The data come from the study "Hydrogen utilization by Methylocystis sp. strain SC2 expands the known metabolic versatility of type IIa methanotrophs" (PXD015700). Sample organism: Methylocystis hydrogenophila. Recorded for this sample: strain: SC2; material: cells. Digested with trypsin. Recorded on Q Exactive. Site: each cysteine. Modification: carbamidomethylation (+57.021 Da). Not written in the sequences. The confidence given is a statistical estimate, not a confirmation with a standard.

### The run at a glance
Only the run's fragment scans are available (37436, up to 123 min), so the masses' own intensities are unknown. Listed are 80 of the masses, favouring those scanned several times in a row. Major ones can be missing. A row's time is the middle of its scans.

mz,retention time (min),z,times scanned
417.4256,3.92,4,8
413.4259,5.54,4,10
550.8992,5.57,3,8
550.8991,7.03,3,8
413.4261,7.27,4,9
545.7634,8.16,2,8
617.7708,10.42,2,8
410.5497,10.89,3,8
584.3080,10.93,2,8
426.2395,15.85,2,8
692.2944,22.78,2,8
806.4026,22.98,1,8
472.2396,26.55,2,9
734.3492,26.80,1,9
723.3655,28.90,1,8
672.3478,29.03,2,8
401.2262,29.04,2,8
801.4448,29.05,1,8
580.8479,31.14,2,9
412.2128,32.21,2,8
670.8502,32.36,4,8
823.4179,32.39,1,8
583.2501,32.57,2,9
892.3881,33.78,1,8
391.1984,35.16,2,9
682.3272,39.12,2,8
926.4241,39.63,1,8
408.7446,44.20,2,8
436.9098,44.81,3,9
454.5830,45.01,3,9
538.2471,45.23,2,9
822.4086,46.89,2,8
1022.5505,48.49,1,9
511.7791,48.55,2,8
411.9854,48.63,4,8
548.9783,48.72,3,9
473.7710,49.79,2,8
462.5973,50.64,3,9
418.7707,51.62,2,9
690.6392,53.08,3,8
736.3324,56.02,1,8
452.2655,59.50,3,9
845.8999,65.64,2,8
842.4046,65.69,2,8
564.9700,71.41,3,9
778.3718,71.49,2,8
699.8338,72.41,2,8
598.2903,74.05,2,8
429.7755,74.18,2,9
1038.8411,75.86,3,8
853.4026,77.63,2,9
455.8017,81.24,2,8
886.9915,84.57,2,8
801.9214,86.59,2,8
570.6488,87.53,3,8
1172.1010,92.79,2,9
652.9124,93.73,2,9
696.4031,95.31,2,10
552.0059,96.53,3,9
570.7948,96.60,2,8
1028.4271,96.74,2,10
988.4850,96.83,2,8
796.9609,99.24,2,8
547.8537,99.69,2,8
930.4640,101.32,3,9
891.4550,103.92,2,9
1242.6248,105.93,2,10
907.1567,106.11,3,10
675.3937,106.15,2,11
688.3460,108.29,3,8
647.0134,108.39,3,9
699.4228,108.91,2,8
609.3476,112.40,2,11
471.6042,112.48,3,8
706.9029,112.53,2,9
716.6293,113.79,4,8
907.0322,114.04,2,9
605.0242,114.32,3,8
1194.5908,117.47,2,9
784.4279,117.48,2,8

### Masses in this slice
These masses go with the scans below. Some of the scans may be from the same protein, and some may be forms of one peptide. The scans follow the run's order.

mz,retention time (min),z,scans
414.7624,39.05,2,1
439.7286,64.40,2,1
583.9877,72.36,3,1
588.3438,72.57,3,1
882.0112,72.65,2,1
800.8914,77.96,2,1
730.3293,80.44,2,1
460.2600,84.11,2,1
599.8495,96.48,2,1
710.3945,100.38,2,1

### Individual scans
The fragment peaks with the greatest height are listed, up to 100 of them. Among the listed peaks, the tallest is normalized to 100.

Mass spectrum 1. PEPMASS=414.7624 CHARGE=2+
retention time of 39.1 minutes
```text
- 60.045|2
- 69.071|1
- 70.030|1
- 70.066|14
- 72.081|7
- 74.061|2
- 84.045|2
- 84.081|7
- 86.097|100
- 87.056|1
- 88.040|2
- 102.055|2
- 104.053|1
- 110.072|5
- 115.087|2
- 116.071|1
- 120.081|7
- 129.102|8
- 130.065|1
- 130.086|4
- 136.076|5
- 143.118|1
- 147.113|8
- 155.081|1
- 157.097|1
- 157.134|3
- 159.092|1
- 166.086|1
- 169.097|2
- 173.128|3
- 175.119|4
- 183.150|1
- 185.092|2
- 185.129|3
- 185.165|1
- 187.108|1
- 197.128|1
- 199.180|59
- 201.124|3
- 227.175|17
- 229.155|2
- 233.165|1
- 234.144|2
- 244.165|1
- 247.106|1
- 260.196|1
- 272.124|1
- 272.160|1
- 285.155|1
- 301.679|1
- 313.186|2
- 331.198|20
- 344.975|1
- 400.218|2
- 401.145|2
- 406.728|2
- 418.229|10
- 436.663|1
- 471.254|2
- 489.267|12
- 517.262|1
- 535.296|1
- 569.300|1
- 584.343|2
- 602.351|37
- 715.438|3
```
Interpreted peaks: 147.11: y1 +K | 234.14: y2 +S | 331.20: y3 +P | 418.23: y4 +S | 489.27: y5 +A | 602.35: y6 +I | 301.68: y6²⁺ | 715.44: y7 +I | 227.18: b2 +LI | 129.10: y1-H2O | 130.09: y1-NH3 | 313.19: y3-H2O | 400.22: y4-H2O | 471.25: y5-H2O | 584.34: y6-H2O | 199.18: a2 | 157.10: int SP-CO | 157.13: int IA-CO | 185.09: int SP | 185.13: int IA | 272.12: int SPS | 272.16: int IAS | 60.05: immonium S | 70.07: immonium P | 84.08: immonium K-NH3 | 86.10: immonium L/I
Match: LIIASPSK
How sure: 0.99
Other possibilities: none
From: ATP phosphoribosyltransferase (EHO51_09630, A0A3G8MCN2, Methylocystis rosea)

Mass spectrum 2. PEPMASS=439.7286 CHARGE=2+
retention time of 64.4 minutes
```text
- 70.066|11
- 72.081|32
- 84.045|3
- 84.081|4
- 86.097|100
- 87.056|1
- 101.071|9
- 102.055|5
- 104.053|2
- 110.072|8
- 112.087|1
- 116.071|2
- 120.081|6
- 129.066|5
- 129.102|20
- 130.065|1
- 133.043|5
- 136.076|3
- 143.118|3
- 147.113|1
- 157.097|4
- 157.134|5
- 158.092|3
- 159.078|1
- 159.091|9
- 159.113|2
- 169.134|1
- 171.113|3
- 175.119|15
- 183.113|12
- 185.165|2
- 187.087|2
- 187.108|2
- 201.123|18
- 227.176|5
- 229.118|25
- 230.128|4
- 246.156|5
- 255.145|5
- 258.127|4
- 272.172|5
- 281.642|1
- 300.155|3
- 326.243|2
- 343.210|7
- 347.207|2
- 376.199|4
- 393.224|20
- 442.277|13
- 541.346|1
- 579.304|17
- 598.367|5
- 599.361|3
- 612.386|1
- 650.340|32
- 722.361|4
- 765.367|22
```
Interpreted peaks: 175.12: y1 +R | 246.16: y2 +A | 393.22: y3 +F | 579.30: y4 +W | 650.34: y5 +A | 765.37: y6 +D | 229.12: b2 +LD | 300.16: b3 +A | 158.09: y1-NH3 | 376.20: y3-NH3 | 281.64: y4-NH3²⁺ | 201.12: a2 | 86.10: immonium L/I | 112.09: immonium R-NH3 | 120.08: immonium F | 159.09: immonium W
Match: LDAWFAR
How sure: 0.99
Other possibilities: none
From: Ribonuclease VapC (vapC, A0ABX6EK60, Methylocystis rosea)

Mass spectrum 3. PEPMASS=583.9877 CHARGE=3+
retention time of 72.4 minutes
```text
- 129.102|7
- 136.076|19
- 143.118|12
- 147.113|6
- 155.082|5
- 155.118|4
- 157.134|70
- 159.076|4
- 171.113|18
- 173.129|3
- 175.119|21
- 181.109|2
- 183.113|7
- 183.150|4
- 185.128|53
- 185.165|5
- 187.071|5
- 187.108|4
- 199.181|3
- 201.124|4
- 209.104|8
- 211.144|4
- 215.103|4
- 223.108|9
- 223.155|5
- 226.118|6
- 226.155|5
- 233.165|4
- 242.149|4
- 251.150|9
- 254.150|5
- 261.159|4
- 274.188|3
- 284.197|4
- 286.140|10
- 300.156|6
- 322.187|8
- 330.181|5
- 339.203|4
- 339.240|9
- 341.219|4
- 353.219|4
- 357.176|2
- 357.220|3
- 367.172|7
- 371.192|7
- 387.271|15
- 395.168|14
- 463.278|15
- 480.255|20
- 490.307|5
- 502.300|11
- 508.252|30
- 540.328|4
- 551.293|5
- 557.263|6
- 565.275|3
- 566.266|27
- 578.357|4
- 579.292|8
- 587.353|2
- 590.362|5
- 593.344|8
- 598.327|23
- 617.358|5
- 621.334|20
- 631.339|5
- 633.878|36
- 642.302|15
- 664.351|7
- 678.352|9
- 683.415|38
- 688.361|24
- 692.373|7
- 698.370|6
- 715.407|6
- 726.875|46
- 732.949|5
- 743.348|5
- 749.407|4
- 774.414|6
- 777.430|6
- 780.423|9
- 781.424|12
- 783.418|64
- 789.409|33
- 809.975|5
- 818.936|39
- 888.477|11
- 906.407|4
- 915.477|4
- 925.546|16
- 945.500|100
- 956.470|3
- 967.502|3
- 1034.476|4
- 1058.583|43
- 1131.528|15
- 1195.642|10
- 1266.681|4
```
Interpreted peaks: 175.12: y1 +R | 274.19: y2 +V | 387.27: y3 +L | 502.30: y4 +D | 631.34: y5 +E | 688.36: y6 +G | 789.41: y7 +T | 888.48: y8 +V | 945.50: y9 +G | 1058.58: y10 +L | 1195.64: y11 +H | 598.33: y11²⁺ | 1266.68: y12 +A | 698.37: y13²⁺ +E | 726.88: y14²⁺ +G | 783.42: y15²⁺ +L | 818.94: y16²⁺ +A | 185.13: b2 +LA | 692.37: b7 | 774.41: y15-H2O²⁺ | 157.13: a2 | 143.12: int LG-CO | 159.08: int TG | 171.11: int LG | 173.13: int VT-CO | 181.11: int AH-CO | 183.11: int VT-H2O | 187.07: int GE | 201.12: int VT | 209.10: int AH | 223.16: int HL-CO | 242.15: int ALG | 251.15: int HL | 300.16: int LGE | 322.19: int AHL | 371.19: int ALGE | 395.17: int GEAH
Match: LALGEAHLGVTGEDLVR
How sure: 0.99
Other possibilities: none
From: ATP phosphoribosyltransferase (EHO51_09630, A0A3G8MCN2, Methylocystis rosea)

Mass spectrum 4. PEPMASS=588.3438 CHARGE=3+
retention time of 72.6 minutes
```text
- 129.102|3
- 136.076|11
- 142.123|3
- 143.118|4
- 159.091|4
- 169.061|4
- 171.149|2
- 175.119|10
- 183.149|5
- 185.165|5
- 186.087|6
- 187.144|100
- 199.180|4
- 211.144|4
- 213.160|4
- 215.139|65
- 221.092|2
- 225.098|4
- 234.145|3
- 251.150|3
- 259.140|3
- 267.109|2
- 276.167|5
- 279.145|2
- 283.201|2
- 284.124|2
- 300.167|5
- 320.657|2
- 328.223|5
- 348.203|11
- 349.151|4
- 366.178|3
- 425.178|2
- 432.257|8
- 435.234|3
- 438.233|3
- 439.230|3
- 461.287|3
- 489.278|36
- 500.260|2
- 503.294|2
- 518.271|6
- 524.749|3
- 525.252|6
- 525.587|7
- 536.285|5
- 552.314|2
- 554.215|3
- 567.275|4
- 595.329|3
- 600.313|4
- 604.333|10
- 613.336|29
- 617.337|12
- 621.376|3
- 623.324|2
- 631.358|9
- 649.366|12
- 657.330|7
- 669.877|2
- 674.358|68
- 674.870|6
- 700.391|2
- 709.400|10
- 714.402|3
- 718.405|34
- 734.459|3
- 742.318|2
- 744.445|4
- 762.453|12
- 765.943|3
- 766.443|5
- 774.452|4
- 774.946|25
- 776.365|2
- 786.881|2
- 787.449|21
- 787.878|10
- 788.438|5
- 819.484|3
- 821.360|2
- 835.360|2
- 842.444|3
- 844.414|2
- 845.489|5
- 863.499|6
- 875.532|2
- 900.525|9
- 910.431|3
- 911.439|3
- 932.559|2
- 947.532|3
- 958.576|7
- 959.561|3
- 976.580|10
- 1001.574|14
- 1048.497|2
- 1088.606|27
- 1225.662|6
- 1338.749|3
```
Interpreted peaks: 175.12: y1 +R | 276.17: y2 +T | 432.26: y4 +GV | 489.28: y5 +G | 617.34: y6 +Q | 674.36: y7 +G | 787.45: y8 +I | 900.53: y9 +L | 1001.57: y10 +T | 1088.61: y11 +S | 1225.66: y12 +H | 613.34: y12²⁺ | 1338.75: y13 +L | 669.88: y13²⁺ | 718.41: y14²⁺ +P | 774.95: y15²⁺ +I | 215.14: b2 +TL | 328.22: b3 +I | 762.45: b7 | 863.50: b8 +T | 976.58: b9 +L | 259.14: y2-NH3 | 600.31: y6-NH3 | 300.17: y6-H2O²⁺ | 657.33: y7-NH3 | 604.33: y12-H2O²⁺ | 709.40: y14-H2O²⁺ | 765.94: y15-H2O²⁺ | 845.49: b8-H2O | 958.58: b9-H2O | 187.14: a2 | 734.46: a7 | 183.15: int IP-CO | 186.09: int GQ | 211.14: int IP | 225.10: int HS | 251.15: int LH | 348.20: int PLH | 435.23: int PLHS | 439.23: int LHST | 461.29: int IPLH | 536.29: int PLHST | 649.37: int PLHSTL | 766.44: y15-H2O²⁺ isotope
Match: TLIPLHSTLIGQGGVTR
How sure: 0.99
Other possibilities: none
From: DUF3124 domain-containing protein (EHO51_05660, A0A3G8M2V0, Methylocystis rosea)

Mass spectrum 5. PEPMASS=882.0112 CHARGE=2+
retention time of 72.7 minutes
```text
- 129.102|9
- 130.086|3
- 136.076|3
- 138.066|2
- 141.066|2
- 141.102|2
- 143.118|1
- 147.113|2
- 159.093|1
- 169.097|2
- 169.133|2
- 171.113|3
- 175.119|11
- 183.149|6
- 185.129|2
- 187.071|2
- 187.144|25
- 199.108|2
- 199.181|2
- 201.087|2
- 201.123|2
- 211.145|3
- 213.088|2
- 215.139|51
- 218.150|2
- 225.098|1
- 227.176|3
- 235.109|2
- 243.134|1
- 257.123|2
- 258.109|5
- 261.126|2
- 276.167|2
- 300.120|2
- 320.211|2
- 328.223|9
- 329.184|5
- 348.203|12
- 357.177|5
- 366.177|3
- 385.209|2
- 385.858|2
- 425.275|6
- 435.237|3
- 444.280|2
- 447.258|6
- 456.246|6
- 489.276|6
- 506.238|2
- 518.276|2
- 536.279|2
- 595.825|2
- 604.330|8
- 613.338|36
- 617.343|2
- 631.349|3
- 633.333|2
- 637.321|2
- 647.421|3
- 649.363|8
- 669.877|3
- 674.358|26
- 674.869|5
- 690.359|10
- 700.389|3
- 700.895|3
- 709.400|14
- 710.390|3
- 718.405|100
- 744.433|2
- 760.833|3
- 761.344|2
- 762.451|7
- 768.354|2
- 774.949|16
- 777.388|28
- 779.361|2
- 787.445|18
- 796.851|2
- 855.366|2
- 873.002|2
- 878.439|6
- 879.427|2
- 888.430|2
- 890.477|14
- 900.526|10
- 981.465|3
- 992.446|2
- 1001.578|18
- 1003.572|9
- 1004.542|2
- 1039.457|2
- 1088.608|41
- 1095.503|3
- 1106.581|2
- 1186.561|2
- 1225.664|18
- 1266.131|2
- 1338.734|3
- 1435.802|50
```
Same neutral mass as scan 4, in a different charge state and at about the same time. Recurring here: that scan's y9, y10, y11, y12, y12²⁺, y13²⁺, y14²⁺ and y15²⁺.
Interpreted peaks: 175.12: y1 +R | 276.17: y2 +T | 489.28: y5 +GGV | 617.34: y6 +Q | 674.36: y7 +G | 787.45: y8 +I | 900.53: y9 +L | 1001.58: y10 +T | 1088.61: y11 +S | 1225.66: y12 +H | 613.34: y12²⁺ | 669.88: y13²⁺ +L | 1435.80: y14 +P | 718.41: y14²⁺ | 774.95: y15²⁺ +I | 215.14: b2 +TL | 328.22: b3 +I | 425.28: b4 +P | 762.45: b7 +LHS | 744.43: b15²⁺ | 604.33: y12-H2O²⁺ | 709.40: y14-H2O²⁺ | 187.14: a2 | 873.00: precursor-H2O²⁺ | 143.12: int IG-CO | 171.11: int IG | 183.15: int IP-CO | 199.18: int LI-CO | 201.12: int VT | 211.15: int IP | 225.10: int HS | 227.18: int LI | 348.20: int PLH | 435.24: int PLHS | 649.36: int PLHSTL
Match: TLIPLHSTLIGQGGVTR
How sure: 0.99
Other possibilities: none
From: DUF3124 domain-containing protein (EHO51_05660, A0A3G8M2V0, Methylocystis rosea)

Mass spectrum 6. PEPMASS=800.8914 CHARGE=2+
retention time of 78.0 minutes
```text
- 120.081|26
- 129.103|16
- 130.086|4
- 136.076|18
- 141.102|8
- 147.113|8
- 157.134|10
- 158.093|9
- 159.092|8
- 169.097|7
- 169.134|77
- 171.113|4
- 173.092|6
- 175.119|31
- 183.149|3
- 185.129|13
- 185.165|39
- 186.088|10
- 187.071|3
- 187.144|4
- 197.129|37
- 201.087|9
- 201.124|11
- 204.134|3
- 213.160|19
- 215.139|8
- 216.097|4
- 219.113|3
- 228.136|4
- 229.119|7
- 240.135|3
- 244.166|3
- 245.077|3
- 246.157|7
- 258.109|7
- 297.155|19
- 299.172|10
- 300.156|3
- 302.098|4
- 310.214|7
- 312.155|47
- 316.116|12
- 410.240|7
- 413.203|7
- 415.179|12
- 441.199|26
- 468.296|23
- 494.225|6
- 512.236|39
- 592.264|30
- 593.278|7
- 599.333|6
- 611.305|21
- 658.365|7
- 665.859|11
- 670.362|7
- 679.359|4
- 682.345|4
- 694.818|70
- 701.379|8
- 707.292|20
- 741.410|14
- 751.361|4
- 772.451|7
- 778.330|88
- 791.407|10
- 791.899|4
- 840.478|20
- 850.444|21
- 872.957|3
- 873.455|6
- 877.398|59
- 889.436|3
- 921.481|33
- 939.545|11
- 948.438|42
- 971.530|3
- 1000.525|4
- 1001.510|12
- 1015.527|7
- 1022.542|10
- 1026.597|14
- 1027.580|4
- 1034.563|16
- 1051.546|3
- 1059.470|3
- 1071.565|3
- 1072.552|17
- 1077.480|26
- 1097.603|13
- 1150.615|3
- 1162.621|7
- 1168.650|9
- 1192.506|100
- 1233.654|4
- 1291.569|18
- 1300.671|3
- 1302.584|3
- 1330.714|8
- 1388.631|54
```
Interpreted peaks: 175.12: y1 +R | 246.16: y2 +A | 592.26: y4 +CW | 707.29: y5 +D | 778.33: y6 +A | 877.40: y7 +V | 948.44: y8 +A | 1077.48: y9 +E | 1192.51: y10 +D | 1291.57: y11 +V | 1388.63: y12 +P | 694.82: y12²⁺ | 751.36: y13²⁺ +L | 213.16: b2 +VL | 310.21: b3 +P | 158.09: y1-NH3 | 1059.47: y9-H2O | 185.17: a2 | 169.13: int PV-CO | 171.11: int AV | 173.09: int EA-CO | 187.07: int AD | 197.13: int PV | 201.09: int EA | 245.08: int DE | 300.16: int EAV | 312.16: int PVD | 316.12: int DEA | 441.20: int PVDE | 512.24: int PVDEA | 611.31: int PVDEAV | 159.09: immonium W
Match: VLPVDEAVADCWAR
How sure: 0.99
Other possibilities: none
From: Ribonuclease VapC (vapC, A0ABX6EK60, Methylocystis rosea)

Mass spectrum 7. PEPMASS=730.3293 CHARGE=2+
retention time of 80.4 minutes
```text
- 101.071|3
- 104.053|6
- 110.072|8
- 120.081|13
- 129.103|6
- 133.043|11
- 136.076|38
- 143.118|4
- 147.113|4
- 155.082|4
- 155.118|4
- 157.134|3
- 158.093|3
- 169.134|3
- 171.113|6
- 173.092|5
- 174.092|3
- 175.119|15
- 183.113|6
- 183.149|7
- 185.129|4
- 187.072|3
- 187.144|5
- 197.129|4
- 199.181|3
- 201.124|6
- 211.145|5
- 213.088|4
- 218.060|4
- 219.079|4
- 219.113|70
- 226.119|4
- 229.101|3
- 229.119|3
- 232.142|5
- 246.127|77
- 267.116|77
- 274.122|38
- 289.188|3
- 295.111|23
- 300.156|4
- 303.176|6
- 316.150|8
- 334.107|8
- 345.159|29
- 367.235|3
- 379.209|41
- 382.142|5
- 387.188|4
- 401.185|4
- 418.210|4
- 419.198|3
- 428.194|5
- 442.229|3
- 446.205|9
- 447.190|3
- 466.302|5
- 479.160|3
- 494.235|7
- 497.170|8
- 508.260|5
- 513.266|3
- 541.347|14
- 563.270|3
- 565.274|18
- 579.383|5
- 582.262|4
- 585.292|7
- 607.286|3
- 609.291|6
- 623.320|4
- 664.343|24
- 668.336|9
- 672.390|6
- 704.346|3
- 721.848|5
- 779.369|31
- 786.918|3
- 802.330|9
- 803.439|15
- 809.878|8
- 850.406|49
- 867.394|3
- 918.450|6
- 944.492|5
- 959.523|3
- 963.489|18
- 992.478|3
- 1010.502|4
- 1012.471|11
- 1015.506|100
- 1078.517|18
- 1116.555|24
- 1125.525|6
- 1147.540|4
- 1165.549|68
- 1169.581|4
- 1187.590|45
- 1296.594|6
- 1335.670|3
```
Interpreted peaks: 175.12: y1 +R | 379.21: y3 +GF | 494.24: y4 +D | 565.27: y5 +A | 664.34: y6 +V | 779.37: y7 +D | 850.41: y8 +A | 963.49: y9 +L | 1078.52: y10 +D | 1165.55: y11 +S | 1296.59: y12 +M | 295.11: b2 +YM | 382.14: b3 +S | 497.17: b4 +D | 158.09: y1-NH3 | 1147.54: y11-H2O | 479.16: b4-H2O | 267.12: a2 | 300.16: int DLA | 316.15: int SDL | 334.11: int MSD | 387.19: int SDLA | 447.19: int MSDL | 104.05: immonium M | 120.08: immonium F | 136.08: immonium Y
Match: YMSDLADVADGFR
How sure: 0.99
Other possibilities: none
From: ATP phosphoribosyltransferase (EHO51_09630, A0A3G8MCN2, Methylocystis rosea)
Likely co-fragmented peptide: CIATPDMMPLVGR, 2+, precursor 730.86. Ions: 232.14: y2 | 274.12: b2 | 345.16: b3 | 446.21: b4 | 541.35: y5 | 672.39: y6 | 918.45: y8 | 1015.51: y9 | 1116.56: y10 | 1187.59: y11

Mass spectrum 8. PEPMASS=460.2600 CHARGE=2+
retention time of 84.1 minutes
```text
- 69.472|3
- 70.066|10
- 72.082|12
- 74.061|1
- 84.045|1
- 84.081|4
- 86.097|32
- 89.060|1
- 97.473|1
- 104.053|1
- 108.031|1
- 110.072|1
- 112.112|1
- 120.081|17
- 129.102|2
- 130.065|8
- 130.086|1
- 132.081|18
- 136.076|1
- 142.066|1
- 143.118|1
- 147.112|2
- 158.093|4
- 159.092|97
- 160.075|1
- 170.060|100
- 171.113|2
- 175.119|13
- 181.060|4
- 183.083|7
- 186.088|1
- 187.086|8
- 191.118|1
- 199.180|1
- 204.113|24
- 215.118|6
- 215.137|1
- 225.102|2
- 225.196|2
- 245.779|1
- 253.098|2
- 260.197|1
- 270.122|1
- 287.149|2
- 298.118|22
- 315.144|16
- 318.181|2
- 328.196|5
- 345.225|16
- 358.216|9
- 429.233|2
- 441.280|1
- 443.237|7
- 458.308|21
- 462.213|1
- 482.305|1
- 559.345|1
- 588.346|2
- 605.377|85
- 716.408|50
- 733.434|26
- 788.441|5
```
Interpreted peaks: 175.12: y1 +R | 345.23: y3 +GL | 458.31: y4 +L | 605.38: y5 +F | 733.43: y6 +Q | 315.14: b2 +WQ | 462.21: b3 +F | 158.09: y1-NH3 | 328.20: y3-NH3 | 441.28: y4-NH3 | 588.35: y5-NH3 | 716.41: y6-NH3 | 298.12: b2-NH3 | 287.15: a2 | 143.12: int LG-CO | 171.11: int LG | 318.18: int FLG | 84.05: immonium Q-NH3 | 86.10: immonium L/I | 120.08: immonium F | 159.09: immonium W
Match: WQFLGLR
How sure: 0.99
Other possibilities: none
From: Ergothioneine biosynthesis protein EgtB (F7D13_13660, A0ABX6ELU2, Methylocystis rosea)

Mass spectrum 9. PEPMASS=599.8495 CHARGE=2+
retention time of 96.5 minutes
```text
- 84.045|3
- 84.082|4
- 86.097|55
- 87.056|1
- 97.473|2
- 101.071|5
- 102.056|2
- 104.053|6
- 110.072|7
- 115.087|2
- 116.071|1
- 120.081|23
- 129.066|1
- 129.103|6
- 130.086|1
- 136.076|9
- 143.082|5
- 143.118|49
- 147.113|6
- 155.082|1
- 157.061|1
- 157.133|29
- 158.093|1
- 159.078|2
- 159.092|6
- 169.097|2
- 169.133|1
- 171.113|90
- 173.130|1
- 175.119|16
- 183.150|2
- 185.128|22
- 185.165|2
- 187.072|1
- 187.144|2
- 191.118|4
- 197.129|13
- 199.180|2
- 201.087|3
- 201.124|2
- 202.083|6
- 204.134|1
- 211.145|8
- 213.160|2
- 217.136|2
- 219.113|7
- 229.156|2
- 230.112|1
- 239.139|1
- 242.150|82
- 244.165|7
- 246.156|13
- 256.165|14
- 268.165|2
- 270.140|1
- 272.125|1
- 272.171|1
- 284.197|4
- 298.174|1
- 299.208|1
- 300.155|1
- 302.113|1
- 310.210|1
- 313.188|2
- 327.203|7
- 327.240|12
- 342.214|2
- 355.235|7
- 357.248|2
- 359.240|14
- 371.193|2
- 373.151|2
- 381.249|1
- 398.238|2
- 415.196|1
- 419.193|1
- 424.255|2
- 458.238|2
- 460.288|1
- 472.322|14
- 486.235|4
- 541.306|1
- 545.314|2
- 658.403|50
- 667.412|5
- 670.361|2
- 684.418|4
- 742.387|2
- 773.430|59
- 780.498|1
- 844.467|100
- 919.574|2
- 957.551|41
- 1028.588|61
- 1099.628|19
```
Interpreted peaks: 175.12: y1 +R | 246.16: y2 +A | 359.24: y3 +I | 472.32: y4 +L | 658.40: y5 +W | 773.43: y6 +D | 844.47: y7 +A | 957.55: y8 +L | 1028.59: y9 +A | 1099.63: y10 +A | 171.11: b2 +VA | 242.15: b3 +A | 355.24: b4 +L | 158.09: y1-NH3 | 342.21: y3-NH3 | 143.12: a2 | 327.24: a4 | 115.09: int AA-CO | 143.08: int AA | 157.13: int AL-CO | 159.08: int AD-CO | 185.13: int AL | 187.07: int AD | 256.17: int AAL | 300.16: int LAD | 302.11: int DW | 327.20: int AALA | 371.19: int ALAD | 373.15: int ADW | 415.20: int DWL | 486.24: int LADW | 86.10: immonium L/I | 159.09: immonium W
Match: VAALADWLIAR
How sure: 0.99
Other possibilities: none
From: ATP phosphoribosyltransferase (EHO51_09630, A0A3G8MCN2, Methylocystis rosea)

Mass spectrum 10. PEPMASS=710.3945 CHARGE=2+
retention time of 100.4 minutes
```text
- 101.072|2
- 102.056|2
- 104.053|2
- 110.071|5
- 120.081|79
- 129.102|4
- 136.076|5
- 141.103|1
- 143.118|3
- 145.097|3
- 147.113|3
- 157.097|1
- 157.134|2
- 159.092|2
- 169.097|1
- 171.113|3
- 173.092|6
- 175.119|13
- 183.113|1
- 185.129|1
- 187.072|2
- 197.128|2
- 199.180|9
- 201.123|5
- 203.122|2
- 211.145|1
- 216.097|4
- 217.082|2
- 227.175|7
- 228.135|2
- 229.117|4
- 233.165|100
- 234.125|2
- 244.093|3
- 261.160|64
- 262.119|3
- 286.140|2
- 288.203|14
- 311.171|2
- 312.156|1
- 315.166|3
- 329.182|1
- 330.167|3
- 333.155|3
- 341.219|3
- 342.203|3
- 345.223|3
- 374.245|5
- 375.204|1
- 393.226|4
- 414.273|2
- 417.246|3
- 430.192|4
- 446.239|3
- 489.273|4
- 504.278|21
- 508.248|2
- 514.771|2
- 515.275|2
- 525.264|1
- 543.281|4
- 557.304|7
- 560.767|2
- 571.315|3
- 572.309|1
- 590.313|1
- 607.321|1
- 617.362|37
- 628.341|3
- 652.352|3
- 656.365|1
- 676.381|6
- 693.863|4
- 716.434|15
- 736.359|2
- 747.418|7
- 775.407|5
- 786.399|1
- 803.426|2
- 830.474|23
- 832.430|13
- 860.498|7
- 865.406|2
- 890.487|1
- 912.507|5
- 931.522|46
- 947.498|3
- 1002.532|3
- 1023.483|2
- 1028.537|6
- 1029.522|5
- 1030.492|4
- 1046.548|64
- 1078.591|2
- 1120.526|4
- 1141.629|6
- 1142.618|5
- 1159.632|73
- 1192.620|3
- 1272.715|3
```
Interpreted peaks: 175.12: y1 +R | 288.20: y2 +L | 417.25: y3 +E | 504.28: y4 +S | 617.36: y5 +I | 716.43: y6 +V | 830.47: y7 +N | 931.52: y8 +T | 1046.55: y9 +D | 1159.63: y10 +L | 1272.72: y11 +L | 261.16: b2 +FL | 374.25: b3 +L | 489.27: b4 +D | 590.31: b5 +T | 803.43: b7 +NV | 1028.54: y9-H2O | 1029.52: y9-NH3 | 514.77: y9-H2O²⁺ | 1141.63: y10-H2O | 571.32: y10-H2O²⁺ | 572.31: b5-H2O | 786.40: b7-NH3 | 233.17: a2 | 183.11: int IS-H2O | 199.18: int LL-CO | 201.12: int IS | 216.10: int TN | 217.08: int DT | 227.18: int LL | 229.12: int LD | 312.16: int LDT-H2O | 315.17: int TNV | 330.17: int LDT | 342.20: int LLD | 430.19: int DTNV | 102.06: immonium E | 120.08: immonium F | 515.28: y9-H2O²⁺ isotope
Match: FLLDTNVISELR
How sure: 0.99
Other possibilities: none
From: Ribonuclease VapC (vapC, A0ABX6EK60, Methylocystis rosea)
Likely co-fragmented peptide: MVGEVISGAADVAVGFAPDVAR, 3+, precursor 711.03. Ions: 345.22: y3 | 557.30: y5 | 628.34: y6 | 775.41: y7 | 832.43: y8 | 1002.53: y10 | 1030.49: b11

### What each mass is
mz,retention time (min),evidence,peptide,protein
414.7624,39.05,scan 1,LIIASPSK,ATP phosphoribosyltransferase (A0A3G8MCN2)
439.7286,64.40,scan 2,LDAWFAR,vapC
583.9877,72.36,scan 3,LALGEAHLGVTGEDLVR,ATP phosphoribosyltransferase (A0A3G8MCN2)
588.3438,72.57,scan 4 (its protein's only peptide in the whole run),TLIPLHSTLIGQGGVTR,DUF3124 domain-containing protein (A0A3G8M2V0) (rests on one peptide)
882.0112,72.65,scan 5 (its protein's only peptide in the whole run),TLIPLHSTLIGQGGVTR,DUF3124 domain-containing protein (A0A3G8M2V0) (rests on one peptide)
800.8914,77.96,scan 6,VLPVDEAVADCWAR,vapC
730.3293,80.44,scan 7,YMSDLADVADGFR,ATP phosphoribosyltransferase (A0A3G8MCN2)
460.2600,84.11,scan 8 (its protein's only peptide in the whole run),WQFLGLR,Ergothioneine biosynthesis protein EgtB (A0ABX6ELU2) (rests on one peptide)
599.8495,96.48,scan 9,VAALADWLIAR,ATP phosphoribosyltransferase (A0A3G8MCN2)
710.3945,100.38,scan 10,FLLDTNVISELR,vapC

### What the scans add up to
- Scans 1, 3, 7 and 9: 4 peptides of ATP phosphoribosyltransferase (EHO51_09630, A0A3G8MCN2, Methylocystis rosea). These scans cover residues 7-14, 65-81, 117-129 and 284-294 of its 323 residues.
- Scans 2, 6 and 10: 3 peptides of Ribonuclease VapC (vapC, A0ABX6EK60, Methylocystis rosea). These scans cover residues 3-14, 63-69 and 78-91 of its 141 residues.